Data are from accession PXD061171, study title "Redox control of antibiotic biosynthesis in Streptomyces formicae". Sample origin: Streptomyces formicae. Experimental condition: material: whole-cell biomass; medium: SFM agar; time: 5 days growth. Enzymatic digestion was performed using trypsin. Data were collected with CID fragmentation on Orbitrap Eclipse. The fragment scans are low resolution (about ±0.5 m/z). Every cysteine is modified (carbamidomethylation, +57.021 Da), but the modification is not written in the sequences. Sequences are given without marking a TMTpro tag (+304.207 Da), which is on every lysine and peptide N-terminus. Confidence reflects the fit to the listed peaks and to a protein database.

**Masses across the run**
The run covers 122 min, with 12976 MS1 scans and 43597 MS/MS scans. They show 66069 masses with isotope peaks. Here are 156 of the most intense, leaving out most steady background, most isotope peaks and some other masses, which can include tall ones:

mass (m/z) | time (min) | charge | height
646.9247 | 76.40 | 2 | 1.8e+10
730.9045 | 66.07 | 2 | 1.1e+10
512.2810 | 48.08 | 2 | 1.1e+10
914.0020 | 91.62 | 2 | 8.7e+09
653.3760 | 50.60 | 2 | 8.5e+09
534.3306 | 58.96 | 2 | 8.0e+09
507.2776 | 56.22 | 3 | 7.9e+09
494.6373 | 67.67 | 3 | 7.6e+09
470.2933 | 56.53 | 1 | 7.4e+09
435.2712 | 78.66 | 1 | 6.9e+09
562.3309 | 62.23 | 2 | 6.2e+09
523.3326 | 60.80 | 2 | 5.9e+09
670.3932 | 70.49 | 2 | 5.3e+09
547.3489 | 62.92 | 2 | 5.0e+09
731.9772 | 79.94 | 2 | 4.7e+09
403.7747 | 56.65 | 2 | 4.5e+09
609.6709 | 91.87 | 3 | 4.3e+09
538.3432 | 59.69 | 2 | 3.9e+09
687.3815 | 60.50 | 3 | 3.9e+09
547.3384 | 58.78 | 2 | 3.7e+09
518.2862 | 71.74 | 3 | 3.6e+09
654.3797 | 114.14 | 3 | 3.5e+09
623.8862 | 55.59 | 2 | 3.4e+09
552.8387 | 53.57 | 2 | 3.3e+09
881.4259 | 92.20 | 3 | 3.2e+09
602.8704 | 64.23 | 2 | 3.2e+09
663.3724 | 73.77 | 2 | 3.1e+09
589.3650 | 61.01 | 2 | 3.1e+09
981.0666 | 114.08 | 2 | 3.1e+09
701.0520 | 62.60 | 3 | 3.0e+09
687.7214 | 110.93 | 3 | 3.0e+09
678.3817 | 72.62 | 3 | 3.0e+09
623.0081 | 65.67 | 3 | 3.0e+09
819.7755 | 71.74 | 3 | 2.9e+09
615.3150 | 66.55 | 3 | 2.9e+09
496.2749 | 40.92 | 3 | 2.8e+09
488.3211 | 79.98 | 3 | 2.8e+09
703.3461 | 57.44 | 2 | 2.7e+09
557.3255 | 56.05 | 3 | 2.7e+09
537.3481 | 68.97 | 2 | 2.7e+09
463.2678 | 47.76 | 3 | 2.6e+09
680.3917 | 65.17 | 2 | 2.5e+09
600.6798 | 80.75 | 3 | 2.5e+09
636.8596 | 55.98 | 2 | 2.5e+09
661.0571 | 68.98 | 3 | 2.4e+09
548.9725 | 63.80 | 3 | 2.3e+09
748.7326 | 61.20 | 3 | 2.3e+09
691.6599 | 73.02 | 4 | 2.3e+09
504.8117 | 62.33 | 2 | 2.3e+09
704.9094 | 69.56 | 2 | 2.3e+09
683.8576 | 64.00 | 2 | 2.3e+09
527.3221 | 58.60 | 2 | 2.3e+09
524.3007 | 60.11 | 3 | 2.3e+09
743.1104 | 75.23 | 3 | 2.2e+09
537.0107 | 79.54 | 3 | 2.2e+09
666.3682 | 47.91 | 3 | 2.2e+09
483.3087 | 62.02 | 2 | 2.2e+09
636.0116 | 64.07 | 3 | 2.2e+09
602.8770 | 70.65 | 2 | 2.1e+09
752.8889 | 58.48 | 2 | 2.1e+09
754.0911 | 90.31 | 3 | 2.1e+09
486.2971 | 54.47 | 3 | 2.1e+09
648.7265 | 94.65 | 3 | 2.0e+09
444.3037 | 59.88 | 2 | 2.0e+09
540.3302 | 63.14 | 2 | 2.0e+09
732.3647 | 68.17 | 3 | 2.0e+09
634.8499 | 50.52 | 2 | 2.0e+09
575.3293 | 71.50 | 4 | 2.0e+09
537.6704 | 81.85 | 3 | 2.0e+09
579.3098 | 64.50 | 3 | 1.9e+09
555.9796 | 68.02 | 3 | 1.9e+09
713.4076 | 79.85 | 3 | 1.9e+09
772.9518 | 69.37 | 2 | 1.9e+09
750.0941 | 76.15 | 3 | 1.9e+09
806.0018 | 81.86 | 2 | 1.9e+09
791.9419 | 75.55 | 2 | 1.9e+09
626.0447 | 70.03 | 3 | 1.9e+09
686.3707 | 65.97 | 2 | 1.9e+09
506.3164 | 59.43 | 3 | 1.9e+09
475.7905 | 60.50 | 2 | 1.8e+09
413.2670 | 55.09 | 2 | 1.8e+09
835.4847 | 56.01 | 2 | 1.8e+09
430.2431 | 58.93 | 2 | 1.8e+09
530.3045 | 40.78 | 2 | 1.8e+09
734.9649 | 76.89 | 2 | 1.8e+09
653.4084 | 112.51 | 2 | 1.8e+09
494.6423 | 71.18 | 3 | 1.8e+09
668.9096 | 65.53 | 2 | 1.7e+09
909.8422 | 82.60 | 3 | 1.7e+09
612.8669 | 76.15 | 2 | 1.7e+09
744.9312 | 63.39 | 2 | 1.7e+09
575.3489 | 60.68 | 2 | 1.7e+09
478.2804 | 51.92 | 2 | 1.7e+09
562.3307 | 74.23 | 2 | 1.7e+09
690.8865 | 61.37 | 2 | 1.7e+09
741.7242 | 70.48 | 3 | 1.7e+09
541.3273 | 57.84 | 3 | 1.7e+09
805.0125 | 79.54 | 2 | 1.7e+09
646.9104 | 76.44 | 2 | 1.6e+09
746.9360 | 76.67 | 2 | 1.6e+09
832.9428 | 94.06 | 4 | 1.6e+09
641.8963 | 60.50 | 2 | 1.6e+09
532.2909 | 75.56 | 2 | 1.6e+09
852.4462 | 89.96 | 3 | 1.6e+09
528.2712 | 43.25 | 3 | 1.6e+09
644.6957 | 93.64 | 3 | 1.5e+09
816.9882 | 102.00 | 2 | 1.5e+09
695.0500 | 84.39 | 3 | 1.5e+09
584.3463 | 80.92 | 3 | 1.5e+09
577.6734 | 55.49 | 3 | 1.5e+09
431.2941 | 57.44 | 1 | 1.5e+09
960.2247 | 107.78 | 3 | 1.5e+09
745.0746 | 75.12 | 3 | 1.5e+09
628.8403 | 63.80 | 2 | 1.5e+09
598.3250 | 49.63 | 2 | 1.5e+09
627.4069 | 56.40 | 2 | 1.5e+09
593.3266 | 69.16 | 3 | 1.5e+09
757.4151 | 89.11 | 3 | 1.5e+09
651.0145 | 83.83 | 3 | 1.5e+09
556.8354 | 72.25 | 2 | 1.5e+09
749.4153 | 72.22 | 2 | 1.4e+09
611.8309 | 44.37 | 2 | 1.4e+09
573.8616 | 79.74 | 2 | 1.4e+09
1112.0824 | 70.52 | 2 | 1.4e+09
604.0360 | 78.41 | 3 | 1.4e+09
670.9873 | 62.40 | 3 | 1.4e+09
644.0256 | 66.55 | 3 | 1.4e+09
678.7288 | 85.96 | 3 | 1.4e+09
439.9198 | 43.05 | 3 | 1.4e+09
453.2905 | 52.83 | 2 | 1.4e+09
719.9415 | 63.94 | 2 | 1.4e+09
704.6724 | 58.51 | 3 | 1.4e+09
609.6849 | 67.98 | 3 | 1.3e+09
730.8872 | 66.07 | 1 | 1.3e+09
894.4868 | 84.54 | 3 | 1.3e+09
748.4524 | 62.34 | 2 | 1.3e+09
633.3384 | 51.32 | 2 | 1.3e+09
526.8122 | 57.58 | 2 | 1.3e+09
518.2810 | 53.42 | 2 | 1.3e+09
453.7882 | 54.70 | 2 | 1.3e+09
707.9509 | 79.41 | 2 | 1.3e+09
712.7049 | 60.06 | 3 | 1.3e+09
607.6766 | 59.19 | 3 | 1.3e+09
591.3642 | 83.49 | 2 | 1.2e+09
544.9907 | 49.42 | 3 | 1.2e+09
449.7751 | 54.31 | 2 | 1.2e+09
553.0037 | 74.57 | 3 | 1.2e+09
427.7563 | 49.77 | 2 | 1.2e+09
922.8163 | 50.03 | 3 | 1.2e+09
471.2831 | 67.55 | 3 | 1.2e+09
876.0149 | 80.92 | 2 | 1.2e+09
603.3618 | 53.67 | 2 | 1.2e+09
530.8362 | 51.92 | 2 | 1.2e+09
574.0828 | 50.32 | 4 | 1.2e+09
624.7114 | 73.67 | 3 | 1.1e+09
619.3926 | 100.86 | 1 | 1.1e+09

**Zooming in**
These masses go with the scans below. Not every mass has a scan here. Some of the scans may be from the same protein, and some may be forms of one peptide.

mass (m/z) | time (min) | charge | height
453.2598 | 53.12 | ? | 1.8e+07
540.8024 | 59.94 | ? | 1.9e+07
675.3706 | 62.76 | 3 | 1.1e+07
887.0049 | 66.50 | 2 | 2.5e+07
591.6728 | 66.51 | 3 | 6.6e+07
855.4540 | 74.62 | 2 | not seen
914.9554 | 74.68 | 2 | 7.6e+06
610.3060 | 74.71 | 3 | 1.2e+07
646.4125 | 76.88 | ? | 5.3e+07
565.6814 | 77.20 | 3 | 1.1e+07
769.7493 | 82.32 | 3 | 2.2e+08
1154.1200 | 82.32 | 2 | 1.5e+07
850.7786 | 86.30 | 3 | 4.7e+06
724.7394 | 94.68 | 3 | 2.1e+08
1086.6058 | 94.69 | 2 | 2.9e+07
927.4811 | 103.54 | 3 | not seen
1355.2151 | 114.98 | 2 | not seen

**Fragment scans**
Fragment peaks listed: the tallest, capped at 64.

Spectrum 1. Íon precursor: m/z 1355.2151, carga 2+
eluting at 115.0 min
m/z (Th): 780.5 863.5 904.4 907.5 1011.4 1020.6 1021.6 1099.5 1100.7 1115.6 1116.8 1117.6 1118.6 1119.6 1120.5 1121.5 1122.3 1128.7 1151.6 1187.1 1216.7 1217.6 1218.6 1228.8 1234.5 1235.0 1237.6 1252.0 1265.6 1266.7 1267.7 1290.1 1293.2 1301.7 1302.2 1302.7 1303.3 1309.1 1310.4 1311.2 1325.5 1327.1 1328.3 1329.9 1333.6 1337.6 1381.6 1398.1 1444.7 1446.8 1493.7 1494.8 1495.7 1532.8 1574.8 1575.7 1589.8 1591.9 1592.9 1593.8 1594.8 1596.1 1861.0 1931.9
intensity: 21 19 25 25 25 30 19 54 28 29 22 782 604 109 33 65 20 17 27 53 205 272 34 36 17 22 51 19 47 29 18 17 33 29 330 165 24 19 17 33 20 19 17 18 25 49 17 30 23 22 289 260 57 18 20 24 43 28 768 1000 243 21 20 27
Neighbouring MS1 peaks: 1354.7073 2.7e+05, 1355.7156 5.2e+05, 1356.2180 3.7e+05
Best candidate: DSATEVLTGSDLVPGLADALAATFA
Estimated confidence: fairly high, 90%
Other candidates: -
From: Uncharacterized protein (KY5_5325c, A0A291QFW0)
Peak identities: a_5+ (780.5), b_6+ (907.5), y_12-H2O+ (1099.5), y_12-H2O+ 13C (1100.7), y_12+ (1117.6), y_12+ 13C (1118.6), b_8+ (1121.5), y_13+ (1216.7), a_10+ (1237.6), b_10+ (1265.6), b_10+ 13C (1266.7), y_15+ (1444.7), b_12+ (1493.7), b_12+ 13C (1494.8), b_13-H2O+ (1574.8), b_13+ (1592.9)

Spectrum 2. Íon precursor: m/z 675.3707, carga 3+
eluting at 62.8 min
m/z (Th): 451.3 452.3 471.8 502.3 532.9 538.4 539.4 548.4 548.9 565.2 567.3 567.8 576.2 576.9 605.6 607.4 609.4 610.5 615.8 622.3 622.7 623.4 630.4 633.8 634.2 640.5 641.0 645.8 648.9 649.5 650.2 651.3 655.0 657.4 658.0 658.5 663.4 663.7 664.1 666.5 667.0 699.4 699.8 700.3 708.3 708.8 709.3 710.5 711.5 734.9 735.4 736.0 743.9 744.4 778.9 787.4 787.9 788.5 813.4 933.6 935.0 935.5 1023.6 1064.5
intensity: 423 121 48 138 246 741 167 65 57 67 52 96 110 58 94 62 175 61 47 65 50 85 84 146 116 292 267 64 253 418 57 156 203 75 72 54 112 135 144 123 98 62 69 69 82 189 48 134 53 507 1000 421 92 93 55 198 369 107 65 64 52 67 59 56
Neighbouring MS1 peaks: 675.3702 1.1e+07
Best candidate: MGAATSQISYTASK
Estimated confidence: fairly high, 90%
Other candidates: -
From: Short-chain dehydrogenase/reductase in hypothetical Actinobacterial gene cluster (KY5_1406c, A0A291Q4N2)
Peak identities: y_1+ (451.3), y_1+ 13C (452.3), b_8++ (532.9), y_2+ (538.4), y_2+ 13C (539.4), b_9-H2O++ (567.3), b_9++ (576.2), a_4+ (607.4), y_3+ (609.4), y_3+ 13C (610.5), b_10-H2O++ (648.9), b_10++ (658.0), b_11++ (708.3), y_4+ (710.5), y_4+ 13C (711.5), b_12-H2O++ (734.9), b_12++ (744.4), b_13++ (787.4), b_8+ (1064.5)

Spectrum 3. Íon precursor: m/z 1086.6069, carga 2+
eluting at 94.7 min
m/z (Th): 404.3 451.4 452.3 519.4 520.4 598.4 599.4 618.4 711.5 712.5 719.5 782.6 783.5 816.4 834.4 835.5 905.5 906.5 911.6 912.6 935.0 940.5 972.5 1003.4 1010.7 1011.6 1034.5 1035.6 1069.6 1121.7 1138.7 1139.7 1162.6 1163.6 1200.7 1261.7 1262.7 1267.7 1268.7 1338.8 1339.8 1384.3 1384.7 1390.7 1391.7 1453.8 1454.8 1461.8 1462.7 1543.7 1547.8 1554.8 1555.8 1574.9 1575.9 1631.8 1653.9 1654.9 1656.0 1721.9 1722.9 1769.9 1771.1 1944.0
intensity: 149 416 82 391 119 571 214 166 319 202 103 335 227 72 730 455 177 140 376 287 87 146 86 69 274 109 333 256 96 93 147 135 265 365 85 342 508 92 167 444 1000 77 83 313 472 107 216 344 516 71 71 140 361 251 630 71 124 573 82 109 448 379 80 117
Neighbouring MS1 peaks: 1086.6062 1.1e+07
Best candidate: VDVTDAEQVEALFK
Estimated confidence: high, 99%
Other candidates: -
From: Short-chain dehydrogenase/reductase in hypothetical Actinobacterial gene cluster (KY5_1406c, A0A291Q4N2)
Peak identities: b_1+ (404.3), y_1+ (451.4), y_1+ 13C (452.3), b_2+ (519.4), b_2+ 13C (520.4), y_2+ (598.4), y_2+ 13C (599.4), b_3+ (618.4), y_3+ (711.5), b_4+ (719.5), y_4+ (782.6), b_5-H2O+ (816.4), b_5+ (834.4), b_5+ 13C (835.5), b_6+ (905.5), y_5+ (911.6), y_6+ (1010.7), y_6+ 13C (1011.6), b_7+ (1034.5), b_7+ 13C (1035.6), y_7-NH3+ (1121.7), y_7+ (1138.7), b_8+ (1162.6), b_9+ (1261.7), y_8+ (1267.7), y_9+ (1338.8), b_10+ (1390.7), y_10+ (1453.8), b_11+ (1461.8), y_11+ (1554.8), b_12+ (1574.9), y_12+ (1653.9), b_13+ (1721.9)

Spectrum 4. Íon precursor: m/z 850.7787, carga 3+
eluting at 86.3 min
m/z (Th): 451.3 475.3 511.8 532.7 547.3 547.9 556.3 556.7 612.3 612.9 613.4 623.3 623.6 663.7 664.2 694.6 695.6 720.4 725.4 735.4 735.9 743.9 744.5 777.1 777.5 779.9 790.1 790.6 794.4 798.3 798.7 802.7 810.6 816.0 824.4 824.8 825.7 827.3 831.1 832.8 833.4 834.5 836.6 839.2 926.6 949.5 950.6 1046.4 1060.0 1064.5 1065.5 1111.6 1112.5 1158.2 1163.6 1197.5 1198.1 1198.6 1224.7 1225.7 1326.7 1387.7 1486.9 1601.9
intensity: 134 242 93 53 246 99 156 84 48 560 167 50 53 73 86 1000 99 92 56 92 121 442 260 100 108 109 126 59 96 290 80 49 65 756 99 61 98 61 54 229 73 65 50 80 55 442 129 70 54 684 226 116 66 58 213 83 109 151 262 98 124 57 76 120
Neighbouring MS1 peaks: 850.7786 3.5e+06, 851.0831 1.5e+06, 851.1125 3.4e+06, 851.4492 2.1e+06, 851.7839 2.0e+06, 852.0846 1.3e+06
Best candidate: GSYLLDSAIYVDPDNGDK
Estimated confidence: high, 99%
Other candidates: -
From: Peptidase S8/S53 domain-containing protein (KY5_3092, A0A291Q8I4)
Peak identities: y_1+ (451.3), y_6++ (475.3), y_7++ (532.7), b_8++ (556.3), b_3+ (612.3), b_9++ (612.9), y_3+ (623.3), y_9++ (664.2), b_10++ (694.6), y_10++ or y_4-NH3+ (720.4), b_4+ (725.4), b_11++ (743.9), y_12-H2O++ (790.6), a_5+ (810.6), y_6+ (949.5), y_6+ 13C (950.6), y_7+ (1064.5), y_7+ 13C (1065.5), b_8+ (1111.6), b_8+ 13C (1112.5), y_8+ (1163.6), b_9+ (1224.7), b_9+ 13C (1225.7), y_9+ (1326.7), b_10+ (1387.7), b_11+ (1486.9), b_12+ (1601.9)

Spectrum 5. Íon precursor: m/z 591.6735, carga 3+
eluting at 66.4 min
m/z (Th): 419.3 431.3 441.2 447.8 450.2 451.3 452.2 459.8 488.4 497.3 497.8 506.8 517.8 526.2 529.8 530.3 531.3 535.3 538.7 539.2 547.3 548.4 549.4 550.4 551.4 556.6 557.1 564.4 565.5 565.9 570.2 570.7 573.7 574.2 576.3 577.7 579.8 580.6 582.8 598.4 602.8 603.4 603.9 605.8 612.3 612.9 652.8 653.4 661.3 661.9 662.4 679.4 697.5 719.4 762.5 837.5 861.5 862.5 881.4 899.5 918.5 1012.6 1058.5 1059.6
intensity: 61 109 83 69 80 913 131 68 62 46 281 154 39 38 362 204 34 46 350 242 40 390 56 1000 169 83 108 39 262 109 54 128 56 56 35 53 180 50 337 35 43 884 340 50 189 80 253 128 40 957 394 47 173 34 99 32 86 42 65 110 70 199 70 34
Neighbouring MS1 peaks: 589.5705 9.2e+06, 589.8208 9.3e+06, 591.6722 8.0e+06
Best candidate: AAADEVGGTFVK
Estimated confidence: high, 99%
Other candidates: -
From: Short-chain dehydrogenase/reductase in hypothetical Actinobacterial gene cluster (KY5_1406c, A0A291Q4N2)
Peak identities: a_2+ (419.3), b_6++ (431.3), y_1+ (451.3), y_1+ 13C (452.2), b_7++ (459.8), b_8++ (488.4), y_7++ (506.8), b_9-H2O++ (529.8), b_9++ (538.7), y_2+ (550.4), y_2+ 13C (551.4), y_8++ (570.7), b_10-H2O++ (603.4), b_10++ (612.3), b_11-H2O++ (652.8), b_11++ (661.9), y_3-H2O+ (679.4), y_3+ (697.5), b_5+ (762.5), y_5-H2O+ (837.5), b_6+ (861.5), b_6+ 13C (862.5), b_7+ (918.5), b_9-H2O+ (1058.5), b_9-H2O+ 13C (1059.6)

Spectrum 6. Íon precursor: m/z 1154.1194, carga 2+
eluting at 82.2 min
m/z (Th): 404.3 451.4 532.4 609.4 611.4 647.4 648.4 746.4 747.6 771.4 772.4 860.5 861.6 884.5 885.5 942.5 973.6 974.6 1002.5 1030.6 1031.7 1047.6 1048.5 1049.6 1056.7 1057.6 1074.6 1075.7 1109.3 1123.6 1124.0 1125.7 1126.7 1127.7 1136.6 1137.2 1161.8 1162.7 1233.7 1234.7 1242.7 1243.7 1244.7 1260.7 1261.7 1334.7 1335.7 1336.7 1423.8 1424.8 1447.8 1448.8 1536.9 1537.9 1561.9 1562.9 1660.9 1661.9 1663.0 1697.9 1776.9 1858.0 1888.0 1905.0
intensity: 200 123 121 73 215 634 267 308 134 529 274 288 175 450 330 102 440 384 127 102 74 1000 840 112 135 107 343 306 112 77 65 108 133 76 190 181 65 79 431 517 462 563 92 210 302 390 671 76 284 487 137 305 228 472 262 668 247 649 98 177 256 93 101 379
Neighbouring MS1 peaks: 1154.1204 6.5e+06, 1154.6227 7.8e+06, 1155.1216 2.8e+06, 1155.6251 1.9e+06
Best candidate: VQDVNLTSVYLCCK
Estimated confidence: high, 99%
Other candidates: -
From: Short-chain dehydrogenase/reductase in hypothetical Actinobacterial gene cluster (KY5_1406c, A0A291Q4N2)
Peak identities: b_1+ (404.3), y_1+ (451.4), b_2+ (532.4), y_2+ (611.4), b_3+ (647.4), b_3+ 13C (648.4), b_4+ (746.4), b_4+ 13C (747.6), y_3+ (771.4), y_3+ 13C (772.4), b_5+ (860.5), b_5+ 13C (861.6), y_4+ (884.5), b_6+ (973.6), y_5-NH3+ (1030.6), y_5-NH3+ 13C (1031.7), y_5+ (1047.6), y_5+ 13C (1048.5), b_7-H2O+ (1056.7), b_7+ (1074.6), b_8+ (1161.8), y_7+ (1233.7), b_9-H2O+ (1242.7), b_9-NH3+ (1243.7), b_9-NH3+ 13C (1244.7), b_9+ (1260.7), y_8+ (1334.7), b_10+ (1423.8), y_9+ (1447.8), b_11+ (1536.9), y_10+ (1561.9), y_11+ (1660.9)

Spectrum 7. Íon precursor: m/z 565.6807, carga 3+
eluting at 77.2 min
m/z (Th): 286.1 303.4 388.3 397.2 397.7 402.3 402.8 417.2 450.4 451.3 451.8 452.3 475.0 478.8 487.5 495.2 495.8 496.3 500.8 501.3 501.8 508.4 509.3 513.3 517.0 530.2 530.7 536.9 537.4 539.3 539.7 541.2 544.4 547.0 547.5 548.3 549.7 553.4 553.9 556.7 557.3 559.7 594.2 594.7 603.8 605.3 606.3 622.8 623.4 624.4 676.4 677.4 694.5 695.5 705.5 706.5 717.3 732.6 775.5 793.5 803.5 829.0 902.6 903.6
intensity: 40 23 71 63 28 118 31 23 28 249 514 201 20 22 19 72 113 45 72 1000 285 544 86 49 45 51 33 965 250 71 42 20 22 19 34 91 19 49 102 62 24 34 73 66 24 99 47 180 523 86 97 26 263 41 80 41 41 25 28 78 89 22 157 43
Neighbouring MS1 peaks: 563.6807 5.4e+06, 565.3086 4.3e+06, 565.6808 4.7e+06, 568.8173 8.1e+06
Best candidate: LGGSLAVVADGK
Estimated confidence: high, 99%
Other candidates: -
From: Peptidase S8/S53 domain-containing protein (KY5_3092, A0A291Q8I4)
Peak identities: b_6++ (402.3), y_1+ (451.3), b_7++ (451.8), b_8++ (501.3), y_2+ (508.4), y_2+ 13C (509.3), b_9++ (536.9), y_3-H2O+ (605.3), y_3-H2O+ 13C (606.3), b_11++ (622.8), y_3+ (623.4), y_3+ 13C (624.4), y_4-H2O+ (676.4), y_4+ (694.5), y_4+ 13C (695.5), b_5+ (732.6), y_5+ (793.5), b_6+ (803.5), b_7+ (902.6), b_7+ 13C (903.6)

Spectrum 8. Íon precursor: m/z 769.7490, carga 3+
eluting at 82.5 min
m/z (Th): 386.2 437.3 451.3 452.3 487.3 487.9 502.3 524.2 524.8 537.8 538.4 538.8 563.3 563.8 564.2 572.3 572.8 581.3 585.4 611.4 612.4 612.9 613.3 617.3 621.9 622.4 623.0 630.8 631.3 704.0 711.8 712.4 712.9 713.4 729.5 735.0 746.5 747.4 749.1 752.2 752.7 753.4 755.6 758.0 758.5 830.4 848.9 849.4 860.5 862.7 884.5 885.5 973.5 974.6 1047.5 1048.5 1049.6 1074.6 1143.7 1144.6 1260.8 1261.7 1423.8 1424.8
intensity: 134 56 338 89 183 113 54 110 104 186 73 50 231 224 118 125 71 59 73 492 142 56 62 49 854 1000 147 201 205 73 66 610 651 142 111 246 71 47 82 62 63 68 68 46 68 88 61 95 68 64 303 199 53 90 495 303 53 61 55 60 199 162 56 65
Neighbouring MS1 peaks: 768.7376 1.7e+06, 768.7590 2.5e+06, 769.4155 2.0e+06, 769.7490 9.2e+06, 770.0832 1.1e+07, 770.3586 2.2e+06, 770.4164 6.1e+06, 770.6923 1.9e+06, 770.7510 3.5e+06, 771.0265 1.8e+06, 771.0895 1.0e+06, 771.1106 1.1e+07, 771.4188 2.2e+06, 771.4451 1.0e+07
The same neutral mass as scan 6, at another charge and at about the same time. Shared peaks include that scan's b_6+, b_7+, b_9+, b_10+, y_1+, y_2+, y_4+ and y_5+.
Best candidate: VQDVNLTSVYLCCK
Estimated confidence: high, 99%
Other candidates: -
From: Short-chain dehydrogenase/reductase in hypothetical Actinobacterial gene cluster (KY5_1406c, A0A291Q4N2)
Peak identities: y_3++ (386.2), y_1+ (451.3), y_1+ 13C (452.3), b_6++ (487.3), y_5++ (524.2), b_7++ (537.8), b_8-H2O++ (572.3), b_8++ (581.3), y_2+ (611.4), y_2+ 13C (612.4), y_7++ (617.3), b_9-H2O++ (621.9), b_9++ (631.3), b_10++ (712.9), b_4-NH3+ (729.5), b_4+ (746.5), y_3-H2O+ (753.4), b_12++ (849.4), b_5+ (860.5), y_4+ (884.5), y_4+ 13C (885.5), b_6+ (973.5), y_5+ (1047.5), y_5+ 13C (1048.5), b_7+ (1074.6), b_8-H2O+ (1143.7), b_8-NH3+ (1144.6), b_9+ (1260.8), b_9+ 13C (1261.7), b_10+ (1423.8)

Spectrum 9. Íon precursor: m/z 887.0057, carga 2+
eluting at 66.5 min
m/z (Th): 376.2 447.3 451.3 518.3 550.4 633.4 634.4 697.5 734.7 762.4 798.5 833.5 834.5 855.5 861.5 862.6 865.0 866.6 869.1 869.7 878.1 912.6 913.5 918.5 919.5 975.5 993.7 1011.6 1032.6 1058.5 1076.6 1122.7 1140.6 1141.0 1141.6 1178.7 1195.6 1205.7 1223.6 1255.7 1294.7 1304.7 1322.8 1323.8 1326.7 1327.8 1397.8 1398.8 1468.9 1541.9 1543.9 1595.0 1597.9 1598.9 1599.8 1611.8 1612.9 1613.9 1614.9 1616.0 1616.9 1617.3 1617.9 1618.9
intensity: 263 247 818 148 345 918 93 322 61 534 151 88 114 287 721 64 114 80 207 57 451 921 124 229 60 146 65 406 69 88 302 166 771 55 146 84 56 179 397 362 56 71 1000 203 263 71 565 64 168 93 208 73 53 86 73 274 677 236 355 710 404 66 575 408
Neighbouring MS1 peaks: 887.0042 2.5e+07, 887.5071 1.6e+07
Same neutral mass as scan 5, at another charge and at about the same time. Recurring here: that scan's b_5+, b_6+, b_7+, y_1+, y_2+ and y_3+.
Best candidate: AAADEVGGTFVK
Estimated confidence: high, 99%
Other candidates: -
From: Short-chain dehydrogenase/reductase in hypothetical Actinobacterial gene cluster (KY5_1406c, A0A291Q4N2)
Peak identities: b_1+ (376.2), b_2+ (447.3), y_1+ (451.3), b_3+ (518.3), y_2+ (550.4), b_4+ (633.4), b_4+ 13C (634.4), y_3+ (697.5), b_5+ (762.4), y_4+ (798.5), a_6+ (833.5), y_5+ (855.5), b_6+ (861.5), b_6+ 13C (862.6), p-H2O++ (878.1), y_6+ (912.6), y_6+ 13C (913.5), b_7+ (918.5), b_7+ 13C (919.5), b_8+ (975.5), y_7-H2O+ (993.7), y_7+ (1011.6), b_9-H2O+ (1058.5), b_9+ (1076.6), y_8-H2O+ (1122.7), y_8+ (1140.6), a_10+ (1195.6), b_10-H2O+ (1205.7), b_10+ (1223.6), y_9+ (1255.7), a_11+ (1294.7), b_11-H2O+ (1304.7), b_11+ (1322.8), b_11+ 13C (1323.8), y_10+ (1326.7), y_10+ 13C (1327.8), y_11+ (1397.8), y_11+ 13C (1398.8)

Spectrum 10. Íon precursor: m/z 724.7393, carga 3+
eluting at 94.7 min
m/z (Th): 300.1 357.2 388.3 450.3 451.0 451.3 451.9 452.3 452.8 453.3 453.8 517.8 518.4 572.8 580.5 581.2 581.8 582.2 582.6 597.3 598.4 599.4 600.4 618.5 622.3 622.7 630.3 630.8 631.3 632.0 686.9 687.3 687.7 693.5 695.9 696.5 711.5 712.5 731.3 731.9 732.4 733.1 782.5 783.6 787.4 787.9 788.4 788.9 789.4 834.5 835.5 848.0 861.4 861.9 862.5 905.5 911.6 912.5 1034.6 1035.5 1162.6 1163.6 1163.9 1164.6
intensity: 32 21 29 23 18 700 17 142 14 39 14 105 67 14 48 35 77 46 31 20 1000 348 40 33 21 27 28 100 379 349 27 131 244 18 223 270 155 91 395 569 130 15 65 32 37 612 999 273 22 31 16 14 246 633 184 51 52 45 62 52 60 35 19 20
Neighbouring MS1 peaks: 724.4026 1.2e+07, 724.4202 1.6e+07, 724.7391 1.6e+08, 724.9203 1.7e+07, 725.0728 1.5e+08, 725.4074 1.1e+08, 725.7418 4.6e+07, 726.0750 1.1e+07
The same neutral mass as scan 3, in a different charge state and at about the same time. The peaks in common include that scan's b_6+, b_7+, b_8+, y_1+, y_2+, y_3+, y_4+ and y_5+.
Best candidate: VDVTDAEQVEALFK
Estimated confidence: high, 99%
Other candidates: -
From: Short-chain dehydrogenase/reductase in hypothetical Actinobacterial gene cluster (KY5_1406c, A0A291Q4N2)
Peak identities: y_1+ (451.3), b_7++ (517.8), y_2-H2O+ (580.5), b_8++ (581.8), y_2+ (598.4), y_2+ 13C (599.4), b_3+ (618.5), b_9++ (631.3), b_10-H2O++ (686.9), b_10++ (695.9), y_3+ (711.5), y_3+ 13C (712.5), b_11++ (731.9), y_4+ (782.5), y_4+ 13C (783.6), b_12++ (787.9), b_5+ (834.5), b_5+ 13C (835.5), b_13++ (861.9), b_6+ (905.5), y_5+ (911.6), b_7+ (1034.6), b_8+ (1162.6), b_8+ 13C (1163.6)

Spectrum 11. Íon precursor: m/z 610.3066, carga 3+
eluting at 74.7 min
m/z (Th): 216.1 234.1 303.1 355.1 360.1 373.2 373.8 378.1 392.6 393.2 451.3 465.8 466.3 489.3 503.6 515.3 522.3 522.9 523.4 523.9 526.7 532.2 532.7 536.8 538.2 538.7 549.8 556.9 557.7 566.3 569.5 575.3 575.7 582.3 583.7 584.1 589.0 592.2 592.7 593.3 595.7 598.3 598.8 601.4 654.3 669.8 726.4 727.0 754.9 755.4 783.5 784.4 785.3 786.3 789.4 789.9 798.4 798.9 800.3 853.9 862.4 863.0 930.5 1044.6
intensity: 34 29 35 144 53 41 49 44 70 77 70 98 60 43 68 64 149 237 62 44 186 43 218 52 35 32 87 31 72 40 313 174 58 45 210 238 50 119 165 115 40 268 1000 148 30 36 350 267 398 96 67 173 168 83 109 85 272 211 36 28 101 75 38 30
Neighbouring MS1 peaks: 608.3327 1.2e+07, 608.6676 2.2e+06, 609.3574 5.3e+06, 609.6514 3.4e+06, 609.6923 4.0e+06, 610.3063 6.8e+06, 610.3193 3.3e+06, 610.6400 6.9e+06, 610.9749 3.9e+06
Best candidate: TTFEFVHDGLGSQS
Estimated confidence: high, 99%
Other candidates: -
From: Histidine--tRNA ligase (hisS, A0A291Q3K6)
Peak identities: y_2-H2O+ (216.1), y_2+ (234.1), y_3-H2O+ (303.1), y_4-H2O+ (360.1), y_4+ (378.1), b_5++ (465.8), b_2-H2O+ (489.3), b_7++ (584.1), b_3+ (654.3), b_9++ (669.8), b_10++ (726.4), b_11++ (754.9), b_4+ (783.5), b_12-H2O++ (789.4), b_12++ (798.4), y_8+ (800.3), b_13++ (862.4), b_5+ (930.5)

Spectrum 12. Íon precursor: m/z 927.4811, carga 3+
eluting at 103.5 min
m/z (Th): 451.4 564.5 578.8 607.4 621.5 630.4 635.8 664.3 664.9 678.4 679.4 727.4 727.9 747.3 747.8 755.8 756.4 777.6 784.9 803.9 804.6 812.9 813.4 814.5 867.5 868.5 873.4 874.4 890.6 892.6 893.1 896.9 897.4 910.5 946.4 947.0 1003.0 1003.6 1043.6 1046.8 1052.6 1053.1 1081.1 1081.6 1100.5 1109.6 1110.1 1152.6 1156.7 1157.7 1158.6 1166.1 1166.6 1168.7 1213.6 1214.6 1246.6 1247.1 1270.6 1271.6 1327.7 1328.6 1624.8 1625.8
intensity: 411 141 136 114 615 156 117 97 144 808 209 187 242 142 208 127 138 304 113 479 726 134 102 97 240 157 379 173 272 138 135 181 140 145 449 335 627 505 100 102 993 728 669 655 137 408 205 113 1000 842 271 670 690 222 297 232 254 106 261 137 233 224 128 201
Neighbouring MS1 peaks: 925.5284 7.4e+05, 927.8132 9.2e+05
Best candidate: YDGLSEMIGGPSLPSVGWALGVDR
Estimated confidence: fairly high, 90%
Other candidates: -
From: Histidine--tRNA ligase (hisS, A0A291Q3K6)
Peak identities: y_11++ (578.8), y_6+ (630.4), y_12++ or b_9++ (635.8), y_14++ (727.4), y_15++ (755.8), y_16++ (784.9), b_13-H2O++ (803.9), b_13++ (812.9), y_8+ (873.4), y_8+ 13C (874.4), b_7+ (1100.5), y_11+ (1156.7), y_11+ 13C (1157.7), b_8+ (1213.6), b_8+ 13C (1214.6), b_22++ (1246.6), b_9+ (1270.6), b_9+ 13C (1271.6), b_10+ (1327.7), b_10+ 13C (1328.6), b_13+ (1624.8)

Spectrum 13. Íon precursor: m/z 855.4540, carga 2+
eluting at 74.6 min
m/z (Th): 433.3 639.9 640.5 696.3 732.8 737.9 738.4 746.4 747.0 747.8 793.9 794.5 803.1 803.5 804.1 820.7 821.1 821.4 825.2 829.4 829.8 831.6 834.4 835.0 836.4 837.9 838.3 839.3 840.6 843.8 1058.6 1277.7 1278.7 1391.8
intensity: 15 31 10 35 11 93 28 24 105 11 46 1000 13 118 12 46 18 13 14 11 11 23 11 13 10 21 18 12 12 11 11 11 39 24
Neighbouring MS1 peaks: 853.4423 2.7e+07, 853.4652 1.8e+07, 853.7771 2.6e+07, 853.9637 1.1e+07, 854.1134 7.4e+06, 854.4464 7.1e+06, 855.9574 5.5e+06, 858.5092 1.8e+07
Best candidate: QVGQNPEGYLTIS
Estimated confidence: medium, 70%
Other candidates: -
From: Peptidase S8/S53 domain-containing protein (KY5_3092, A0A291Q8I4), if the peptide is right
Peak identities: a_5+ (803.5), b_5+ (831.6)

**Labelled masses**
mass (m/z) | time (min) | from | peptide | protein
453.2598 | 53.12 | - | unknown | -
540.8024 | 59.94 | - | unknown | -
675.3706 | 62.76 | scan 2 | MGAATSQISYTASK | Short-chain dehydrogenase/reductase in hypothetical Actinobacterial gene cluster (A0A291Q4N2)
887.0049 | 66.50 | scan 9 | AAADEVGGTFVK | Short-chain dehydrogenase/reductase in hypothetical Actinobacterial gene cluster (A0A291Q4N2)
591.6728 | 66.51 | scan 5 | AAADEVGGTFVK | Short-chain dehydrogenase/reductase in hypothetical Actinobacterial gene cluster (A0A291Q4N2)
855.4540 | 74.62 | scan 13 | QVGQNPEGYLTIS (uncertain) | Peptidase S8/S53 domain-containing protein (A0A291Q8I4), if the peptide is right
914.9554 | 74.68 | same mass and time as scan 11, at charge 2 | TTFEFVHDGLGSQS | hisS
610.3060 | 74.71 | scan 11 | TTFEFVHDGLGSQS | hisS
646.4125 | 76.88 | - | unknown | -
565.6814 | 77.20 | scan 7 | LGGSLAVVADGK | Peptidase S8/S53 domain-containing protein (A0A291Q8I4)
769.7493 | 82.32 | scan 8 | VQDVNLTSVYLCCK | Short-chain dehydrogenase/reductase in hypothetical Actinobacterial gene cluster (A0A291Q4N2)
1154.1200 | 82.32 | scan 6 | VQDVNLTSVYLCCK | Short-chain dehydrogenase/reductase in hypothetical Actinobacterial gene cluster (A0A291Q4N2)
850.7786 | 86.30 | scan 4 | GSYLLDSAIYVDPDNGDK | Peptidase S8/S53 domain-containing protein (A0A291Q8I4)
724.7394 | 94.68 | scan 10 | VDVTDAEQVEALFK | Short-chain dehydrogenase/reductase in hypothetical Actinobacterial gene cluster (A0A291Q4N2)
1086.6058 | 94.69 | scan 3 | VDVTDAEQVEALFK | Short-chain dehydrogenase/reductase in hypothetical Actinobacterial gene cluster (A0A291Q4N2)
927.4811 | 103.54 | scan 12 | YDGLSEMIGGPSLPSVGWALGVDR | hisS
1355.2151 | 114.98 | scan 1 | DSATEVLTGSDLVPGLADALAATFA | Uncharacterized protein (A0A291QFW0)

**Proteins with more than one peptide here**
- Scans 2, 3, 5, 6, 8, 9 and 10: 4 peptides of Short-chain dehydrogenase/reductase in hypothetical Actinobacterial gene cluster (KY5_1406c, A0A291Q4N2). These scans cover residues 50-75, 112-125 and 149-162 of its 259 residues.
- Scans 4 and 7: 2 peptides of Peptidase S8/S53 domain-containing protein (KY5_3092, A0A291Q8I4). These scans cover residues 675-692 and 926-937 of its 1117 residues. Scan 13 may belong here too.
- Scans 11 and 12: 2 peptides of Histidine--tRNA ligase (hisS, A0A291Q3K6). These scans cover residues 265-278 and 286-309 of its 421 residues.